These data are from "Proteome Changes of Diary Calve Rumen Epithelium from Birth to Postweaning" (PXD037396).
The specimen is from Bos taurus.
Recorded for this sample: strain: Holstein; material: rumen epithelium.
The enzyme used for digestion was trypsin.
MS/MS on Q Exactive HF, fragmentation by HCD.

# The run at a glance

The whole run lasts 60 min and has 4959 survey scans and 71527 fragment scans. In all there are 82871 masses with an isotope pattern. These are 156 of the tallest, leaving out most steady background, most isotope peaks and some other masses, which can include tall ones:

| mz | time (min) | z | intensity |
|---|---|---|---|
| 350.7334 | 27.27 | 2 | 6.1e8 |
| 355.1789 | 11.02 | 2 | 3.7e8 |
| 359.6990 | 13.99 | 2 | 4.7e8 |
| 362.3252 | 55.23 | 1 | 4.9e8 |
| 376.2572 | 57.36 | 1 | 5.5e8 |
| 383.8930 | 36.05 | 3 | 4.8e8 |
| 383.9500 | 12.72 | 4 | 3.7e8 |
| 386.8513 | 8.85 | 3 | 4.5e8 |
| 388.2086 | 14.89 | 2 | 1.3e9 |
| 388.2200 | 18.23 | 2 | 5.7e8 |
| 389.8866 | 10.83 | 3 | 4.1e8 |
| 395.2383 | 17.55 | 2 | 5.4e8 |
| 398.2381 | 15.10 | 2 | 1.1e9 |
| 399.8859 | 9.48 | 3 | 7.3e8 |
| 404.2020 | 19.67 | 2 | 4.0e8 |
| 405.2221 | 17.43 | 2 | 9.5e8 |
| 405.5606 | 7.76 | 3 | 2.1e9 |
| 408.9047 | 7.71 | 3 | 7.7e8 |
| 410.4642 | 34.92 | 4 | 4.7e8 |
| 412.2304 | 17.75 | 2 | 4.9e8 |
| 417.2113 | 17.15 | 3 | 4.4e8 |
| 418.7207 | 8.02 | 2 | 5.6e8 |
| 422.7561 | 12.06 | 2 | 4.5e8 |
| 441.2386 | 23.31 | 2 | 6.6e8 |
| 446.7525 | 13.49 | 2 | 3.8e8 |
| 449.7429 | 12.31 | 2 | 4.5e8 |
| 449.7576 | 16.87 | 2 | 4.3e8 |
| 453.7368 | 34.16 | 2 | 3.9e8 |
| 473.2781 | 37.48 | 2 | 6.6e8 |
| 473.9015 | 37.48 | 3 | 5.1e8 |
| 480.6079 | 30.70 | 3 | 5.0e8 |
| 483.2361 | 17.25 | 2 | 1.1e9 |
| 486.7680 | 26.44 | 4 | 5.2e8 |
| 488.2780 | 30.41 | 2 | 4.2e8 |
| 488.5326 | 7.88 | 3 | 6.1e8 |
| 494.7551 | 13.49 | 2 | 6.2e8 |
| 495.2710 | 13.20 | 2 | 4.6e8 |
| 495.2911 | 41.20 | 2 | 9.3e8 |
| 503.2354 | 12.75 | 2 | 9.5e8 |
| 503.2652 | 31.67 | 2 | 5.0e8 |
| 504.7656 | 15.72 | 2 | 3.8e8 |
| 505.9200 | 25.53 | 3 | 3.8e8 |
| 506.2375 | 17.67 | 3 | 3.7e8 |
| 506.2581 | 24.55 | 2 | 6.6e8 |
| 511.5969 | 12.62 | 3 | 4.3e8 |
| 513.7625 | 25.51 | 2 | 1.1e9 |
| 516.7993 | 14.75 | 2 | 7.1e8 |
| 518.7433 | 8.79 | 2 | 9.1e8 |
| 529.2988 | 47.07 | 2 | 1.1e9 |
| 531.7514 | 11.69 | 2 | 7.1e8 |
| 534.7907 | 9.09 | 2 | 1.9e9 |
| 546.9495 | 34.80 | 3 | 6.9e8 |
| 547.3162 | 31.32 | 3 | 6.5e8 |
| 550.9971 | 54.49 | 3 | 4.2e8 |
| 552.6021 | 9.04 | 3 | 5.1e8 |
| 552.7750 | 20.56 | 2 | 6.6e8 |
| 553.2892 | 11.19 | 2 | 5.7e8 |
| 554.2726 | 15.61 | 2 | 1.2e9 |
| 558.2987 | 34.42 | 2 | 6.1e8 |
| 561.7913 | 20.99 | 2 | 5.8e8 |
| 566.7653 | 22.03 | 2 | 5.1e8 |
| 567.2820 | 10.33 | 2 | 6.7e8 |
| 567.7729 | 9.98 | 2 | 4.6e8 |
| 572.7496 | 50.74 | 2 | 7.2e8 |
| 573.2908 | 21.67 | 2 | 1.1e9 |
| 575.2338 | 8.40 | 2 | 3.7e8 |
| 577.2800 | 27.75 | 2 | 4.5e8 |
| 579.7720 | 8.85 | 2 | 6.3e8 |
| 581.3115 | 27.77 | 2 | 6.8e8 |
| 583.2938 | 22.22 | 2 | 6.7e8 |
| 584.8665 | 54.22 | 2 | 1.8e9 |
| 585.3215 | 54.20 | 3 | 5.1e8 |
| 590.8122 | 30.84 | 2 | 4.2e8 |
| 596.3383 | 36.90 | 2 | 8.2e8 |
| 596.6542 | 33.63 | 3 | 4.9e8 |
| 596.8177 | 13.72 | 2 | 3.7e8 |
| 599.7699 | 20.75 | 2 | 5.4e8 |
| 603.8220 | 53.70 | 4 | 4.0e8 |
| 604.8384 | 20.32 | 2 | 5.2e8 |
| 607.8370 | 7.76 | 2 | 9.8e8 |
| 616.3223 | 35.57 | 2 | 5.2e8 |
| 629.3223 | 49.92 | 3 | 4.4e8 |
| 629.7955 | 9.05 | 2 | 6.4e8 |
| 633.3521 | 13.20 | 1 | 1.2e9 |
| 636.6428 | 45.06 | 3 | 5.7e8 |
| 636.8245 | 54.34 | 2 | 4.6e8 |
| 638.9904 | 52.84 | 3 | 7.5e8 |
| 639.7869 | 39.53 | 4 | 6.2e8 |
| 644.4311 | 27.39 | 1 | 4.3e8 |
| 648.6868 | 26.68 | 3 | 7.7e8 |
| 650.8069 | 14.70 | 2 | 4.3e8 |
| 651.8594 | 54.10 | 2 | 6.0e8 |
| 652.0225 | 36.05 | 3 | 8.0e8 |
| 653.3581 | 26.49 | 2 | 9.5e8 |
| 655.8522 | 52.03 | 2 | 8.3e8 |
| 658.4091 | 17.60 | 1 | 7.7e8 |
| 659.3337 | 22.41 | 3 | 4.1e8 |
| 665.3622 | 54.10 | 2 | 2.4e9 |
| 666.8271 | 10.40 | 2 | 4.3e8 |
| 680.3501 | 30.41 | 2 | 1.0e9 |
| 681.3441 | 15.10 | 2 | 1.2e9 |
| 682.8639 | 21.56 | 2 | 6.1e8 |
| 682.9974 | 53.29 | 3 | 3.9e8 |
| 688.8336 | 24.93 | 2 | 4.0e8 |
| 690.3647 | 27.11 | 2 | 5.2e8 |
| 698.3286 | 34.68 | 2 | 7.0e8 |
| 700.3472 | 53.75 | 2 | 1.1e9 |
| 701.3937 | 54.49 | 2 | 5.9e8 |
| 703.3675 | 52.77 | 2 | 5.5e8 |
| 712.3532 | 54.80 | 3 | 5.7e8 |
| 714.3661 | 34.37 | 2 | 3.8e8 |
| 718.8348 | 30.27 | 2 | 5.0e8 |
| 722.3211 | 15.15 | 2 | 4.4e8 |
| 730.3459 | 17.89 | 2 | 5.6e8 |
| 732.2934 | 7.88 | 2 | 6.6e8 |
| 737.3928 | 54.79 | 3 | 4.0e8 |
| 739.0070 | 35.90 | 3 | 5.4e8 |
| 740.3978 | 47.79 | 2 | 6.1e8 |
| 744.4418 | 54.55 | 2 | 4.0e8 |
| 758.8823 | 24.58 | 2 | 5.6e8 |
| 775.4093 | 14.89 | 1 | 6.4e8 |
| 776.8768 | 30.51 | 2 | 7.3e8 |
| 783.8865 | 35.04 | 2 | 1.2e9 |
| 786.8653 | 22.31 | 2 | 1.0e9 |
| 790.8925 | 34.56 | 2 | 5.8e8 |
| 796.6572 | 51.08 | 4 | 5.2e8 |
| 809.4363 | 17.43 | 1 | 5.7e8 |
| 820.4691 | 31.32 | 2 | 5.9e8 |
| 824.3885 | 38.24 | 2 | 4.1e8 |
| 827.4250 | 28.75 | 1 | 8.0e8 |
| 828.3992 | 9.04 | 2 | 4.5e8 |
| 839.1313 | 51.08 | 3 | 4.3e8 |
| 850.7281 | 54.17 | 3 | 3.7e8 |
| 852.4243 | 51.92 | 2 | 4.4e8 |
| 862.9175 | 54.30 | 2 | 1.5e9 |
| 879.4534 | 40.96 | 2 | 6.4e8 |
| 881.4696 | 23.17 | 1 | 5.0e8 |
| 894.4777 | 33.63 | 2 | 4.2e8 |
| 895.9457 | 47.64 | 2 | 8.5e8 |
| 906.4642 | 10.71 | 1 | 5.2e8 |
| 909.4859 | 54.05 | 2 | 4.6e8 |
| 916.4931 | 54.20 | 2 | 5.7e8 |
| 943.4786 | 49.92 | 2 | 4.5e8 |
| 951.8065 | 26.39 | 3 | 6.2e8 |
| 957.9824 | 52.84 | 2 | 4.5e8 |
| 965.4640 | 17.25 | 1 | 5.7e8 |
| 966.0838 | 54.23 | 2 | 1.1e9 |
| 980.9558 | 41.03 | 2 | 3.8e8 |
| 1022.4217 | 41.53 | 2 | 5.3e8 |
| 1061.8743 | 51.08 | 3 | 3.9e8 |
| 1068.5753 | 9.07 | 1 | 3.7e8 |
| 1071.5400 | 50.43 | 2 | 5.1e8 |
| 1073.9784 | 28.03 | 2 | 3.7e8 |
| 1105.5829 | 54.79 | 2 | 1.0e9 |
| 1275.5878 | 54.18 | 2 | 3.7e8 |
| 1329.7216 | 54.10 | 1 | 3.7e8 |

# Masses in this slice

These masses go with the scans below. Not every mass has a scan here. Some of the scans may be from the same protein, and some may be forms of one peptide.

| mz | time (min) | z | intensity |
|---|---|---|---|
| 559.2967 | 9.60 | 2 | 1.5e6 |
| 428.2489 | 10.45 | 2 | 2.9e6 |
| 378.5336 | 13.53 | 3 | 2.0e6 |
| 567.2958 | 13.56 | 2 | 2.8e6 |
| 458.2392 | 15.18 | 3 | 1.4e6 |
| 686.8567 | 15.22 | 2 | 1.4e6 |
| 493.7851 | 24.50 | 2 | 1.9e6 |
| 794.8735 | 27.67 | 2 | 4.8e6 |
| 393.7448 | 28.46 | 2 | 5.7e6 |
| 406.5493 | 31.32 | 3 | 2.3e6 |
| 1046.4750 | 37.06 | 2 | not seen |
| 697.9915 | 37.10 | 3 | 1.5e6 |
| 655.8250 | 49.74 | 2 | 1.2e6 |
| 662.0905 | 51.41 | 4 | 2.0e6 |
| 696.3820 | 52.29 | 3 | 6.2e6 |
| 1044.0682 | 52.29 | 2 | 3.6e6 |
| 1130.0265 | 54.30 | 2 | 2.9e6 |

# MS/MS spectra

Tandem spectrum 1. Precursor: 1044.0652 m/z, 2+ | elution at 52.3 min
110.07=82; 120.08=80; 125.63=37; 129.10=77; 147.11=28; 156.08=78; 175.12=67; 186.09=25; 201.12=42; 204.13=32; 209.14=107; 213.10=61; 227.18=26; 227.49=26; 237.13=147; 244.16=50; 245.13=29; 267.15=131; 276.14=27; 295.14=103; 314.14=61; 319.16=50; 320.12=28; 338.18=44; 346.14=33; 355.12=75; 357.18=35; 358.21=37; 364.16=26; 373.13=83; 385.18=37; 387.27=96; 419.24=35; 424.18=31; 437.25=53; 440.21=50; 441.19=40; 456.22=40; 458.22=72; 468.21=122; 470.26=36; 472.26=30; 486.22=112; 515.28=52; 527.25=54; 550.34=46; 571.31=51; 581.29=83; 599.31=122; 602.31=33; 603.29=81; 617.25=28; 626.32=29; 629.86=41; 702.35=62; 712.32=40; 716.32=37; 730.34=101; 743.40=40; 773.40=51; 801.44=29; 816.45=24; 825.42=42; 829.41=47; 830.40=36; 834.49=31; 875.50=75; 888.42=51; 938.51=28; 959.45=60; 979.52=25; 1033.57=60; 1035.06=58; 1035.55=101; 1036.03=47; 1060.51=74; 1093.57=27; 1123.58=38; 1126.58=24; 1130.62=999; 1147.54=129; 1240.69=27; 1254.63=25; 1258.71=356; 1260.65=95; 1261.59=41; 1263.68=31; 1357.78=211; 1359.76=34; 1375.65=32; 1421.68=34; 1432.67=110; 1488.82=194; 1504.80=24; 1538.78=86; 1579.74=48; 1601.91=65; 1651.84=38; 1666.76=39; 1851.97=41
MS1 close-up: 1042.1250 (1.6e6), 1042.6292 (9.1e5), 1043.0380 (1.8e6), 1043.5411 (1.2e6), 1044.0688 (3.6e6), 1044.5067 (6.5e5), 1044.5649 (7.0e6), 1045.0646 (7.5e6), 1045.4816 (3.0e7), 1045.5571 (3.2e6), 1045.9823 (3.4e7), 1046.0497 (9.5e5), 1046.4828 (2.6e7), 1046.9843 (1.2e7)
Interpreted peaks:
  1130.62 y10
  1258.71 y11
  1357.78 y12
  1488.82 y13
  599.31 b6
  468.21 b5-H2O
  486.22 b5
  1035.55 precursor-NH3^2
  730.34 b7
  387.27 y3
  581.29 b6-H2O
  373.13 b4
  875.50 y7
  355.12 b4-H2O
  458.22 a5
  175.12 y1
  1601.91 y14
  702.35 a7
  1033.57 y9
  1035.06 precursor-H2O^2
  829.41 b8
  629.86 y11^2
  712.32 b7-H2O
  358.21 internal-LLM
  357.18 internal-GADL
  602.31 internal-PYLDI
  245.13 internal-LM
  1240.69 y11-H2O
  1093.57 b11-H2O
  227.18 internal-LL
Best hit: EGADLLMVKPGTPYLDIVR
Conf.: confident, 99%

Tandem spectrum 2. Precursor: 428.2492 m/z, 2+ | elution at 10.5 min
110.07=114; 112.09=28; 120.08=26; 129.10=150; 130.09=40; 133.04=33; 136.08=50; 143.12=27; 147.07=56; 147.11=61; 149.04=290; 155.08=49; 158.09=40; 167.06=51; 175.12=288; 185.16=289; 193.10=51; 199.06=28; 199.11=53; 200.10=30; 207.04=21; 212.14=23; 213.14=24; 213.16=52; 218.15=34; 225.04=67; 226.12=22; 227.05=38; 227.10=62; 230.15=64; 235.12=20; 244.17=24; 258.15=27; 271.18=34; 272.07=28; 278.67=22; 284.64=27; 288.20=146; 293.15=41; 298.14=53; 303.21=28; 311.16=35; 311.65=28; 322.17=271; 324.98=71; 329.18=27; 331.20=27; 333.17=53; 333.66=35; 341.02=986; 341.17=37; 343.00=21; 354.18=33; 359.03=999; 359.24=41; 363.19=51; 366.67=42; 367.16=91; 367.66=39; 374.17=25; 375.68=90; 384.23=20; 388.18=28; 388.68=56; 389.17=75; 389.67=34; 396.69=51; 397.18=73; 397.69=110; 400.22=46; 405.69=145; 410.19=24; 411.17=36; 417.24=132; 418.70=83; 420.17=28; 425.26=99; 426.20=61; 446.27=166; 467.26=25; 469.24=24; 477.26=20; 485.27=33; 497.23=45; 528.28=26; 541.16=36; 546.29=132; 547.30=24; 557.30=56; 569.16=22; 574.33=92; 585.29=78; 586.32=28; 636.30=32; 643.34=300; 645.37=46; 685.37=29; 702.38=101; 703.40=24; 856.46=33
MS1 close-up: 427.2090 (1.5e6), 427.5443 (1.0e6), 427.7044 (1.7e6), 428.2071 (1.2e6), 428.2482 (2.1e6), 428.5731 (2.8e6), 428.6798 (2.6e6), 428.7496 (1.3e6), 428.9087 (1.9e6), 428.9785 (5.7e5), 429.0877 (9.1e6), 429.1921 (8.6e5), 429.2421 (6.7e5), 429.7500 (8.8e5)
Interpreted peaks:
  643.34 y6
  185.16 a2
  322.17 y6^2
  129.10 y1-H2O
  417.24 y4
  546.29 y5
  147.11 y1
  213.16 b2
  400.22 y4-NH3
  130.09 y1-NH3
  218.15 y2
  329.18 y3-NH3
  528.28 y5-H2O
Best hit: VLPEAQAK
Conf.: confident, 98%
Probably co-isolated: TKTPGPGAQSALR (3+), giving y1 175.12, b2 230.15, y2 288.20, b3 331.20, y3 359.24, y4 446.27, b5 485.27, y5 574.33, y6 645.37, y7 702.38, y9 856.46

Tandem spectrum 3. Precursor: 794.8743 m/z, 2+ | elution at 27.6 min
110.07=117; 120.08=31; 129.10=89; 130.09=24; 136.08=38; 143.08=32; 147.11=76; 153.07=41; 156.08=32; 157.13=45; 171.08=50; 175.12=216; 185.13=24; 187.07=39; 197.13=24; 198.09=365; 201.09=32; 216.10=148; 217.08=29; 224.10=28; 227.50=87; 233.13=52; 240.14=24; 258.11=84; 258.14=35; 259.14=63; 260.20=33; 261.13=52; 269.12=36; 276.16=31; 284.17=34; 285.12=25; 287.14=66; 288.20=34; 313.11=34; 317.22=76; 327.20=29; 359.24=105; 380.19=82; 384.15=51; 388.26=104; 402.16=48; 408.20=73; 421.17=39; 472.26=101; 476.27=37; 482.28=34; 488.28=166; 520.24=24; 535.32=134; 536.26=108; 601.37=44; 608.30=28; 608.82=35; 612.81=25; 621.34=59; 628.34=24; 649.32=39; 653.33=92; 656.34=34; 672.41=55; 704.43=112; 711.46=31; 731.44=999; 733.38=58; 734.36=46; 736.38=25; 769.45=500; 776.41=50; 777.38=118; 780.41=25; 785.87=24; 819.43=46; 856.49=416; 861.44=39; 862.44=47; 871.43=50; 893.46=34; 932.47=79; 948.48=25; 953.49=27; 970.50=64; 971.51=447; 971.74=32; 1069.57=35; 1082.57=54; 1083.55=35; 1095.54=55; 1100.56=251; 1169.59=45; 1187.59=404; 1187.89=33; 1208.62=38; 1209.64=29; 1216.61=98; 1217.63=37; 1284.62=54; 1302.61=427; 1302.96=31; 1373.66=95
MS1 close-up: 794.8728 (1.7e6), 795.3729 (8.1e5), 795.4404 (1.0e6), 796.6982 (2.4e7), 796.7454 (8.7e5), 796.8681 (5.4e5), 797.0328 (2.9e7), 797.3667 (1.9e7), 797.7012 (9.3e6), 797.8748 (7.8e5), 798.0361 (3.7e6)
Interpreted peaks:
  769.45 y7
  971.51 y9
  1302.61 y12
  856.49 y8
  1187.59 y11
  198.09 b3-H2O
  1100.56 y10
  175.12 y1
  488.28 y4
  216.10 b3
  359.24 y3
  1373.66 y13
  258.11 internal-AAD
  287.14 b4
  672.41 y6
  1284.62 y12-H2O
  384.15 b5-H2O
  402.16 b5
  157.13 internal-AI-CO
  1169.59 y11-H2O
  601.37 y5
  187.07 internal-AD
  269.12 b4-H2O
  288.20 y2
  143.08 internal-AA
  217.08 internal-SE
  785.87 precursor-H2O^2
  185.13 internal-AI
Best hit: GSAADSEDSPAIEAIR
Conf.: confident, 99%

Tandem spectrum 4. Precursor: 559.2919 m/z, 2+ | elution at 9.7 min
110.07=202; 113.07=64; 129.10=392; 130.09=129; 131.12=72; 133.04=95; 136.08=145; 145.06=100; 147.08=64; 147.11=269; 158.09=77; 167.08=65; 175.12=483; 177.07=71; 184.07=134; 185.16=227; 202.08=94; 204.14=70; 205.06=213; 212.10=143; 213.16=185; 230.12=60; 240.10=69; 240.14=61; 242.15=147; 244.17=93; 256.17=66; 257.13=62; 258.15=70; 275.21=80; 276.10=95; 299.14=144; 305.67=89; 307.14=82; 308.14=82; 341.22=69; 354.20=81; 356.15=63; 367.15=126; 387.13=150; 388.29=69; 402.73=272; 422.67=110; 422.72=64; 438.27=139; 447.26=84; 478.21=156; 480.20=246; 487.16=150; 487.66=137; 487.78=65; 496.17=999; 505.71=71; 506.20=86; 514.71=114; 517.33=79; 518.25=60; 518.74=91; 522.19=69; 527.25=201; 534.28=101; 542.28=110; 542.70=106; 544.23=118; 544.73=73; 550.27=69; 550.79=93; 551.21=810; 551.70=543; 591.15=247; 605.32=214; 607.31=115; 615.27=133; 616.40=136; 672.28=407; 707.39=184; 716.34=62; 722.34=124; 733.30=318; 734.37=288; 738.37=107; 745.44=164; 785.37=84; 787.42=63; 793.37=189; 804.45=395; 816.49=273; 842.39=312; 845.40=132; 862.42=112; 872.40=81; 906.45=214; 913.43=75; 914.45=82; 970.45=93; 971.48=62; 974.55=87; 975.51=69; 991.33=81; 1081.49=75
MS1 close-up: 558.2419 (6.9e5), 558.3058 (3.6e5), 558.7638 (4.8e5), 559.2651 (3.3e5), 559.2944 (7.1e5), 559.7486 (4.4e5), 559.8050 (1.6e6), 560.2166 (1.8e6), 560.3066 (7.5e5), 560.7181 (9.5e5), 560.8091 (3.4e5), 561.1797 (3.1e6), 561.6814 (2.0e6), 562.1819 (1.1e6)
Interpreted peaks:
  129.10 y1-H2O
  734.37 y7
  147.11 y1
  605.32 y6
  845.40 y8-NH3
  130.09 y1-NH3
  862.42 y8
  534.28 y5
  550.79 precursor-NH3^2
  447.26 y4
  975.51 y9
  256.17 b3
  716.34 y7-H2O
  971.48 b10
Best hit: AALQEASTQAK
Conf.: fairly confident, 90%
Probably co-isolated: M[Oxidation]GAGLGHGMDR (2+), giving y1 175.12, b2 205.06, b3 276.10, y4 478.21, y5 615.27, y6 672.28, y7 785.37, y8 842.39, y9 913.43, y10 970.45

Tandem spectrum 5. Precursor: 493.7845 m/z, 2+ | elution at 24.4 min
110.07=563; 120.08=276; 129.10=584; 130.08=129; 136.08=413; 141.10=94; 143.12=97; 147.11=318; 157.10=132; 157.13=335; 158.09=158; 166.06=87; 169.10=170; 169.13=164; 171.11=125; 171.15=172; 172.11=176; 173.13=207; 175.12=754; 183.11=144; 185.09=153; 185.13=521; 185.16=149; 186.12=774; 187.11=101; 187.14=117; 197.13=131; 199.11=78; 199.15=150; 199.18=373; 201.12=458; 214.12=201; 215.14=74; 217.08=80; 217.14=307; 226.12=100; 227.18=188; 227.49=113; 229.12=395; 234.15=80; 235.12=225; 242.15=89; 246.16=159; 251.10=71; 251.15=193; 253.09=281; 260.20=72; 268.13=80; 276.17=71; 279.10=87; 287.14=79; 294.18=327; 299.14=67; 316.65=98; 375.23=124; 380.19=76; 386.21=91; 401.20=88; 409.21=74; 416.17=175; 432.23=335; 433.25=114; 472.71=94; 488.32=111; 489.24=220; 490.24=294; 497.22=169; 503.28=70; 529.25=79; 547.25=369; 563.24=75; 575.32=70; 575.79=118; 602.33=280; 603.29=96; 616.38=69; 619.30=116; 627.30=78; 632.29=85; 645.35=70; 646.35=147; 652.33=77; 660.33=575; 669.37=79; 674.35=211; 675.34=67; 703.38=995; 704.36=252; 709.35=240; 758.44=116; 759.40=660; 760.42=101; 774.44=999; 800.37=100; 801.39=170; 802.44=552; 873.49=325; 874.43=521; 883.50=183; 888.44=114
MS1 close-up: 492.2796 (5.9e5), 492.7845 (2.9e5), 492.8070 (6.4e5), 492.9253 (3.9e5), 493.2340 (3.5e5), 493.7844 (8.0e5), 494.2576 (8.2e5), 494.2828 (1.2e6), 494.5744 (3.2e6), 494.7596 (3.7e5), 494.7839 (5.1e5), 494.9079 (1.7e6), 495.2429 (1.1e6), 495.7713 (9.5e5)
Interpreted peaks:
  703.38 y6
  175.12 y1
  802.44 y7
  185.13 b2
  157.13 a2
  873.49 y8
  602.33 y5
  489.24 y4
  246.16 y2
  158.09 y1-NH3
Best hit: LAVTLNEAR
Conf.: confident, 99%

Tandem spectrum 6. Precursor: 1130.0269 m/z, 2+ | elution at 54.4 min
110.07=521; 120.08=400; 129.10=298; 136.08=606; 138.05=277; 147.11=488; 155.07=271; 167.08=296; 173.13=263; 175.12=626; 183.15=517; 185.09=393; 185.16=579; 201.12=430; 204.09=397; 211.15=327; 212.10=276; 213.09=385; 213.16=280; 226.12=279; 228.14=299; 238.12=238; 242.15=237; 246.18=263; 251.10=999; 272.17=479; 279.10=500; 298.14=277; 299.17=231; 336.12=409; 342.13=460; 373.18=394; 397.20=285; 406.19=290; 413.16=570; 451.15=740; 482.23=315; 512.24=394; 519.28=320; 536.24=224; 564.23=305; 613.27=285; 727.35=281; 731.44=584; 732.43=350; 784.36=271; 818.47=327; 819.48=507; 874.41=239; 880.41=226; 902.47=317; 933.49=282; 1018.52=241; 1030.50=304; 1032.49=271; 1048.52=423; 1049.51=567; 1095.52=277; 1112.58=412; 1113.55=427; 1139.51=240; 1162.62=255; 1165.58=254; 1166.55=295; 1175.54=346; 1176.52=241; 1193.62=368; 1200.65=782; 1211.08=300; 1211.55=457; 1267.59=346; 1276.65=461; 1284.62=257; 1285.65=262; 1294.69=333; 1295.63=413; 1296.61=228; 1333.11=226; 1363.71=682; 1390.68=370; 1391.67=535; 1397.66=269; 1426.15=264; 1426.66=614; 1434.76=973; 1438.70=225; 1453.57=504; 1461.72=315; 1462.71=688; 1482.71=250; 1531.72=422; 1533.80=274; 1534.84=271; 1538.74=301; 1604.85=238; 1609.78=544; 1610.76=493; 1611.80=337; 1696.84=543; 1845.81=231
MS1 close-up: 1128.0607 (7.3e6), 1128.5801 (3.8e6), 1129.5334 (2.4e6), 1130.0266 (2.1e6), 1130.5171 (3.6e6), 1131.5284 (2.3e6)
Interpreted peaks:
  251.10 a2
  451.15 b4
  136.08 immonium Y
  731.44 y6
  1391.67 y12+i
  279.10 b2
  147.11 y1
  1048.52 y9
  336.12 b3
  120.08 immonium F
  1390.68 y12
  818.47 y7
  1461.72 y13
  564.23 b5
  129.10 y1-H2O
  933.49 y8
  246.18 y2
  536.24 a5
Best hit: DYGDLSFADNLDDSPFQIVK
Conf.: confident, 99%

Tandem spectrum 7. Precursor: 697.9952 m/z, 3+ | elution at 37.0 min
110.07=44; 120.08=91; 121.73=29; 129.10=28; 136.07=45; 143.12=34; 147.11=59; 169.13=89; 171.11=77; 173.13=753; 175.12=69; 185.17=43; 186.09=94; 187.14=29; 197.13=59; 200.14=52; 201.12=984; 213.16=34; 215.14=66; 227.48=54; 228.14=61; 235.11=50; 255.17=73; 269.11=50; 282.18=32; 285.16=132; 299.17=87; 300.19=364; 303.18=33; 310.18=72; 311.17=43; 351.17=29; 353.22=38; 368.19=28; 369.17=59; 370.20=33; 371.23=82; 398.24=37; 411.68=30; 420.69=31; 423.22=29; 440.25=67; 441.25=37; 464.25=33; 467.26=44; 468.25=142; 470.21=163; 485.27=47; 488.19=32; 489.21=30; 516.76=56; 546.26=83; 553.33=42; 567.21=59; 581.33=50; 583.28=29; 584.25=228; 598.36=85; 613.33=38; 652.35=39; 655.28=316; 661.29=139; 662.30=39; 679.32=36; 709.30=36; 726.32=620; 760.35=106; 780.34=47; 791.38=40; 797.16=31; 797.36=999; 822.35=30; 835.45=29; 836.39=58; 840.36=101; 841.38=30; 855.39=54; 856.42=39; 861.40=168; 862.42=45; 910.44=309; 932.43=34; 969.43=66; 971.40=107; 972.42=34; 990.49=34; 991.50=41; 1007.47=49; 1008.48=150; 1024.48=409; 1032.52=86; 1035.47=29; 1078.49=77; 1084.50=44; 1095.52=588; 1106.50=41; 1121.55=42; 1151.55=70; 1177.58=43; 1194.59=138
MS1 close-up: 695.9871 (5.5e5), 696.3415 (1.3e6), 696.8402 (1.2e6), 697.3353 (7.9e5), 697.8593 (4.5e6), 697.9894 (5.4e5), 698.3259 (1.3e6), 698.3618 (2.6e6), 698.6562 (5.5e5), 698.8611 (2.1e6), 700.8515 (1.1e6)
Interpreted peaks:
  861.40 y8
  1008.48 y9
  661.29 y6
  971.40 b9
  760.35 y7
  840.36 b8
  120.08 immonium F
  546.26 y5
  175.12 y1
  269.11 b2
  110.07 immonium H
  1084.50 b10
  1121.55 y10
  303.18 y3
  420.69 b8^2
  411.68 b8-H2O^2
  822.35 b8-H2O
Best hit: MHSPQTSAMLFTVDNEAGR
Conf.: fairly confident, 90%
Probably co-isolated: SLVANLAAANC[Carbamidomethyl]YK (2+), giving y1 147.11, b2 201.12, b3 300.19, y2 310.18, b4 371.23, y3 470.21, b5 485.27, y4 584.25, b6 598.36, y5 655.28, y6 726.32, y7 797.36, y8 910.44, y9 1024.48, y10 1095.52, y11 1194.59

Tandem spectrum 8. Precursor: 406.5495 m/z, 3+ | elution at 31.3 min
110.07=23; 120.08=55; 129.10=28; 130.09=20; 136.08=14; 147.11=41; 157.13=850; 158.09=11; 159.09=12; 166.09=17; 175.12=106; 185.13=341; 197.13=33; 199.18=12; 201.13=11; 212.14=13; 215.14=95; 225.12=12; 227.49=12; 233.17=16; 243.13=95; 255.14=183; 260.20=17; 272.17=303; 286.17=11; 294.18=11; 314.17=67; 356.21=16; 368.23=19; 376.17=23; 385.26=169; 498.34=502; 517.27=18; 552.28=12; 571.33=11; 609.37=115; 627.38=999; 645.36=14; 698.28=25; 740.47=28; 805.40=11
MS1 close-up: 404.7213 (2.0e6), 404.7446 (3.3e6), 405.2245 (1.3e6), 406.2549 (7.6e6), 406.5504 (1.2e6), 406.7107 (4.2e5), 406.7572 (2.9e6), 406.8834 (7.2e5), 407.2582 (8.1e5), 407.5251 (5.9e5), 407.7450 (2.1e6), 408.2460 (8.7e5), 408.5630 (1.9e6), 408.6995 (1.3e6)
Interpreted peaks:
  157.13 a2
  185.13 b2
  120.08 immonium F
  147.11 y1
  129.10 y1-H2O
  110.07 immonium H
  130.09 y1-NH3
  517.27 y8^2
  260.20 y2
  645.36 y5
  805.40 y6
Best hit: IADLC[Carbamidomethyl]HTFIK
Conf.: confident, 99%

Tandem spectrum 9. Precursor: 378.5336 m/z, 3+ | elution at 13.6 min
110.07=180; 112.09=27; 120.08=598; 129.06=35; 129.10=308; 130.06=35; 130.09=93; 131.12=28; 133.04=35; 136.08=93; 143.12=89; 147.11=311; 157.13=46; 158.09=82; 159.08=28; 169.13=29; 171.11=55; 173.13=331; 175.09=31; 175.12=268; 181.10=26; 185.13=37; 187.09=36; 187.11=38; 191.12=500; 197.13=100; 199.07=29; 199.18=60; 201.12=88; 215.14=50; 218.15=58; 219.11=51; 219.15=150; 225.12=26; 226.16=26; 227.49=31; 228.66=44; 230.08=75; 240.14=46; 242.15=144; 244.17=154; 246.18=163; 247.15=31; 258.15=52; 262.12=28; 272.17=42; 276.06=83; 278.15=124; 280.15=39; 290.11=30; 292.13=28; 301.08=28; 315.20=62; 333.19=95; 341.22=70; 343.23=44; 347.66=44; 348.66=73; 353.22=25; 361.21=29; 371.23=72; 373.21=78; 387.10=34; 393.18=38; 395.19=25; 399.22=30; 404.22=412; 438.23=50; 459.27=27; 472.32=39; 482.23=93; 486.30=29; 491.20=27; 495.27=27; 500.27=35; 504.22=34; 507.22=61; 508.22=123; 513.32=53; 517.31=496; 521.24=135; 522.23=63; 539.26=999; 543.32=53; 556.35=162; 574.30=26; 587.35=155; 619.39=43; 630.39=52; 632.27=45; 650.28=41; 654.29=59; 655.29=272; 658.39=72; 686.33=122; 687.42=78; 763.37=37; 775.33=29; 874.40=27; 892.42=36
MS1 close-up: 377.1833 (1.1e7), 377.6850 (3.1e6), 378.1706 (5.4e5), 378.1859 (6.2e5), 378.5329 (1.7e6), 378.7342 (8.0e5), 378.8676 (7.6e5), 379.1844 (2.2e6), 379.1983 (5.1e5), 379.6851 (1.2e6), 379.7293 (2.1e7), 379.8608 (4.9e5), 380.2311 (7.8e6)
Interpreted peaks:
  147.11 y1
  129.10 y1-H2O
  246.18 y2
  521.24 y4
  130.09 y1-NH3
  371.23 b3
  632.27 y5-H2O
  343.23 a3
  650.28 y5
  763.37 y6
  892.42 y7
  133.04 immonium C(cam)
  504.22 y4-NH3
  361.21 y3
  874.40 y7-H2O
  353.22 b3-H2O
Best hit: LKELEC[Carbamidomethyl]DVK
Conf.: fairly confident, 90%

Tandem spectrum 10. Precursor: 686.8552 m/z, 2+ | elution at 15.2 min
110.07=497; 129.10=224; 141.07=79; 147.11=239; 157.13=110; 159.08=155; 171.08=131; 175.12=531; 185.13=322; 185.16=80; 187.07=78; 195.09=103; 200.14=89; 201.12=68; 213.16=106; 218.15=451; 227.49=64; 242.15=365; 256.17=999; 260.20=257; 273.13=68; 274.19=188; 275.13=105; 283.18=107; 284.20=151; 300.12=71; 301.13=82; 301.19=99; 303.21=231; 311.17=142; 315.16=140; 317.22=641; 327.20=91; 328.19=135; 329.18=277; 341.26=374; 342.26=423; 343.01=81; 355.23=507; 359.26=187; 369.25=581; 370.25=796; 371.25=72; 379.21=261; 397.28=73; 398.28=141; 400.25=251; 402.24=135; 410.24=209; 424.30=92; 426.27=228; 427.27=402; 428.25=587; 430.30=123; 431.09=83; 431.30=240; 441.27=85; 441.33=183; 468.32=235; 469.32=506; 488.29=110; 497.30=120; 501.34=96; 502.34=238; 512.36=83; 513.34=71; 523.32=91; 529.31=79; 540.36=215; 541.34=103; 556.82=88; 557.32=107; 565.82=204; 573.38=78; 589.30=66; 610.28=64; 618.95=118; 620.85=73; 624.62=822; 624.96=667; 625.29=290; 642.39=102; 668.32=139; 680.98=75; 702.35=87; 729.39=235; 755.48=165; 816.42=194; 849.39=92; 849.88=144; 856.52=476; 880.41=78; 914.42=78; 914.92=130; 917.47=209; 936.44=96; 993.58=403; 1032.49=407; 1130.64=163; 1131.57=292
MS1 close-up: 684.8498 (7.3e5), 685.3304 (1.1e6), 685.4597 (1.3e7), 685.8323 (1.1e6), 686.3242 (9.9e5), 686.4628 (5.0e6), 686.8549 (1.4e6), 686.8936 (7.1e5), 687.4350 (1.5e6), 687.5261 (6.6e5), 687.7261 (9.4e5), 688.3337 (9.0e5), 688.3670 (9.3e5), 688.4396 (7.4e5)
Interpreted peaks:
  175.12 y1
  1032.49 y9
  242.15 b3
  1131.57 y10
  729.39 y6
  303.21 y2
  917.47 y8
  816.42 y7
Best hit: GAIVDTSPDVDKR
Conf.: fairly confident, 90%

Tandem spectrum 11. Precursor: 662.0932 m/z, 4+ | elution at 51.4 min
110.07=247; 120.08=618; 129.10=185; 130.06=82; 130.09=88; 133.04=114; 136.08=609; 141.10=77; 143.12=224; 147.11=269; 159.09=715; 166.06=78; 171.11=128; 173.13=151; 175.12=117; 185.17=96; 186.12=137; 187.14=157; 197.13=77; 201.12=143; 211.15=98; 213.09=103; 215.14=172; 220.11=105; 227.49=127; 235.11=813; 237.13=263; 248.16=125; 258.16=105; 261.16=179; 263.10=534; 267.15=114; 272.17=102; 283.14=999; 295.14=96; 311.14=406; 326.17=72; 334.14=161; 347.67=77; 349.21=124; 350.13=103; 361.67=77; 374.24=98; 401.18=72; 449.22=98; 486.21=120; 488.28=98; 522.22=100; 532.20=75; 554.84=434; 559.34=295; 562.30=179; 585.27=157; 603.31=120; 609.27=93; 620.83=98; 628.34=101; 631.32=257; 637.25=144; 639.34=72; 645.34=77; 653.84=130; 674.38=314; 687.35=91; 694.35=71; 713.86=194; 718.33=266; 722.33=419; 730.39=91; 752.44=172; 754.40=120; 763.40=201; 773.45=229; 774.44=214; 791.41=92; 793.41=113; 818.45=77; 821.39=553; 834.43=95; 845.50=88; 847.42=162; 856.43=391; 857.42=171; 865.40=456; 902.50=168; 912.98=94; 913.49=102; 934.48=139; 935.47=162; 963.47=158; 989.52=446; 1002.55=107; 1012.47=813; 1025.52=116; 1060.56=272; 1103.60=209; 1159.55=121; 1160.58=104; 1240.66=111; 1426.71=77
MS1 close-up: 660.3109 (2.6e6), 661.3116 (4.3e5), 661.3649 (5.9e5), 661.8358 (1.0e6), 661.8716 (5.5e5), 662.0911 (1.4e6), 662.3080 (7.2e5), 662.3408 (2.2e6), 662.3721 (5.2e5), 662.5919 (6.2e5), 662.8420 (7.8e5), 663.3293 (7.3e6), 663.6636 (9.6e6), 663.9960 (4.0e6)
Interpreted peaks:
  159.09 immonium W
  821.39 b7
  722.33 b6
  856.43 y15^2
  559.34 y5
  147.11 y1
  237.13 b2
  110.07 immonium H
  774.44 y7
  1103.60 y10
  763.40 y14^2
  713.86 y13^2
  129.10 y1-H2O
  562.30 b5
  847.42 y15-H2O^2
  585.27 internal-PDLC[Carbamidomethyl]V
  934.48 b8
  248.16 y2
  349.21 y3
  486.21 internal-PDLC[Carbamidomethyl]
  754.40 y14-H2O^2
  133.04 immonium C(cam)
  1240.66 y11
  1002.55 y9
  449.22 b4
  620.83 y11^2
  912.98 y16^2
  130.09 y1-NH3
  361.67 b6^2
  1426.71 y13
  326.17 internal-PDL
  401.18 internal-WVD
  694.35 b12-H2O^2
Best hit: VHPDLC[Carbamidomethyl]VIWVDAHTDINTPLTTK
Conf.: confident, 99%

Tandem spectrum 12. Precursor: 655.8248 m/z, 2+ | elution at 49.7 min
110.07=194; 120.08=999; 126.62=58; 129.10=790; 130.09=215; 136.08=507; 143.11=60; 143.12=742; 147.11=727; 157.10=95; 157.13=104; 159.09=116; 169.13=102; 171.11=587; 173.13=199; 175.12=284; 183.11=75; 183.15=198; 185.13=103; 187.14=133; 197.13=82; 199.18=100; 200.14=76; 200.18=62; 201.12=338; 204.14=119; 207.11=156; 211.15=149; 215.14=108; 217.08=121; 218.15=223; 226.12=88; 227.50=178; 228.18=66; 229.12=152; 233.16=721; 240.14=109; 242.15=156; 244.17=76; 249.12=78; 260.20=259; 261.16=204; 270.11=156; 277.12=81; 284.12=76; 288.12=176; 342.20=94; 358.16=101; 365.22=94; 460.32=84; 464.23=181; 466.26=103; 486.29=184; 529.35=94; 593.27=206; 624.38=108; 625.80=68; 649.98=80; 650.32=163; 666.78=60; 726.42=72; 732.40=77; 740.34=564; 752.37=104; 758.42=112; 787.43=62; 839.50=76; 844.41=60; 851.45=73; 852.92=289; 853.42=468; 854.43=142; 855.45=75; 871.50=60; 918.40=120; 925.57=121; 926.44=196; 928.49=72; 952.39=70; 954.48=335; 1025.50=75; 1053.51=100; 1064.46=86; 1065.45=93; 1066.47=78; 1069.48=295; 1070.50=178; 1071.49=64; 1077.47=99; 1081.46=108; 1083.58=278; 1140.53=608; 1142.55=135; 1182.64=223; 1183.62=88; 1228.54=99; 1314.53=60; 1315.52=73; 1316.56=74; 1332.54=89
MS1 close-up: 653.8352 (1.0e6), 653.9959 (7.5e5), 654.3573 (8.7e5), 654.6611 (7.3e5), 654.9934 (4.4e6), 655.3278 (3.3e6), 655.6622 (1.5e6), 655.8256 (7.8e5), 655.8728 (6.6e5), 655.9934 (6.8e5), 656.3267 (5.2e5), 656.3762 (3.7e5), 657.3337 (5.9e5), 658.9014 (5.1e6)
Interpreted peaks:
  120.08 immonium F
  143.12 a2
  1140.53 y10
  171.11 b2
  740.34 y6
  853.42 y7
  954.48 y8
  1069.48 y9
  175.12 y1
  593.27 y5
  464.23 y4
  288.12 internal-ADT
  270.11 internal-ADT-H2O
  242.15 b3
Best hit: AVADTLFEMASR
Conf.: confident, 99%
Probably co-isolated: KVEDLFLTFAK (2+), giving y1 147.11, y2 218.15, y3 365.22, y6 726.42, y7 839.50, y9 1083.58, y10 1182.64

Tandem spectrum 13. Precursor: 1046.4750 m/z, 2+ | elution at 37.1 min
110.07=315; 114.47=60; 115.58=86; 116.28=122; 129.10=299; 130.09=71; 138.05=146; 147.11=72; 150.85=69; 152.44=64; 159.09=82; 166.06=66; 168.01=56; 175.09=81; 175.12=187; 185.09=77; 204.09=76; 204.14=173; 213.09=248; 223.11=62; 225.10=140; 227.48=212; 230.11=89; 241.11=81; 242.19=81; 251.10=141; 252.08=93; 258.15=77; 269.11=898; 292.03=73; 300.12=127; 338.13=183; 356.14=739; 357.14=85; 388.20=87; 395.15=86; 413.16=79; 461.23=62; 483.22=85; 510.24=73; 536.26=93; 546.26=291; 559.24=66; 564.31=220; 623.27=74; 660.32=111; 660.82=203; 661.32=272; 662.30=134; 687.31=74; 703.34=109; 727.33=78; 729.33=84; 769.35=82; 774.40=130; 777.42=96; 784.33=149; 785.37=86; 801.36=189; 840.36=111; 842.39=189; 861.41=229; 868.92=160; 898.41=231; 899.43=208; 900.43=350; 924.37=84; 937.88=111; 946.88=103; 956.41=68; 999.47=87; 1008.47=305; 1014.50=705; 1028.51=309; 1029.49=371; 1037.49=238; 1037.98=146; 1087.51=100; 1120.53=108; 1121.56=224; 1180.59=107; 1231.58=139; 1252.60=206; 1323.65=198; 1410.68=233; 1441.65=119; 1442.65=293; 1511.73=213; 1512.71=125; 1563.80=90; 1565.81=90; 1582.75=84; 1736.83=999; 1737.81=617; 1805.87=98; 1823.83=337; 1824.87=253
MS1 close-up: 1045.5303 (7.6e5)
Same neutral mass as scan 7, at another charge and at about the same time. Recurring here: that scan's b2, b8, y1, y5, y8, y9 and y10.
Interpreted peaks:
  1736.83 y16
  269.11 b2
  356.14 b3
  1823.83 y17
  110.07 immonium H
  1008.47 y9
  546.26 y5
  1037.49 precursor-H2O^2
  1410.68 y13
  861.41 y8
  1121.56 y10
  1511.73 y14
  1252.60 y11
  1323.65 y12
  175.12 y1
  338.13 b3-H2O
  868.92 y16^2
  1037.98 precursor-NH3^2
  1231.58 b11
  840.36 b8
  1805.87 y17-H2O
  241.11 a2
Best hit: MHSPQTSAMLFTVDNEAGR
Conf.: confident, 99%

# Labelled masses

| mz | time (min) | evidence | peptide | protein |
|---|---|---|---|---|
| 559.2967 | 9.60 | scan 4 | AALQEASTQAK | LAMA3 |
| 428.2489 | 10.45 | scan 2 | VLPEAQAK | PSME1 |
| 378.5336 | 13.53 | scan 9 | LKELEC[Carbamidomethyl]DVK | ARG1 |
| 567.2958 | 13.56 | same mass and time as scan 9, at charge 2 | LKELEC[Carbamidomethyl]DVK | ARG1 |
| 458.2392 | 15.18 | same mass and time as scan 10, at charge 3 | GAIVDTSPDVDKR | DHRS7B |
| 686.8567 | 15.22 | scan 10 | GAIVDTSPDVDKR | DHRS7B |
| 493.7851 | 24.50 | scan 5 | LAVTLNEAR | LAMA3 |
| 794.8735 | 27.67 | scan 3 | GSAADSEDSPAIEAIR | ALAD |
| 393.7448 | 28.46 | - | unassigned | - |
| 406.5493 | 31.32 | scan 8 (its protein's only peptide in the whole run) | IADLC[Carbamidomethyl]HTFIK | EIF2B1 (rests on one peptide) |
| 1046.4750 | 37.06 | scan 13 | MHSPQTSAMLFTVDNEAGR | AARS1 |
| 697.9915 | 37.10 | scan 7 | MHSPQTSAMLFTVDNEAGR | AARS1 |
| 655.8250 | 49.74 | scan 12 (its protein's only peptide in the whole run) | AVADTLFEMASR | RRP1 (rests on one peptide) |
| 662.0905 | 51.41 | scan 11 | VHPDLC[Carbamidomethyl]VIWVDAHTDINTPLTTK | ARG1 |
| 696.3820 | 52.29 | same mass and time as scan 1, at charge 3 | EGADLLMVKPGTPYLDIVR | ALAD |
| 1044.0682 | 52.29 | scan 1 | EGADLLMVKPGTPYLDIVR | ALAD |
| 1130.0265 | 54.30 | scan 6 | DYGDLSFADNLDDSPFQIVK | ARG1 |

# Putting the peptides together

- Scans 1 and 3: 2 peptides of Delta-aminolevulinic acid dehydratase (ALAD, Q58DK5). These scans cover residues 91-106 and 244-262 of its 329 residues.
- Scans 4 and 5: 2 peptides of Laminin subunit alpha-3 (LAMA3, A0AAA9RWY8). These scans cover residues 2039-2049 and 2110-2118 of its 3334 residues.
- Scans 6, 9 and 11: 3 peptides of Arginase-1 (ARG1, Q2KJ64). These scans cover residues 40-68 and 114-136 of its 322 residues.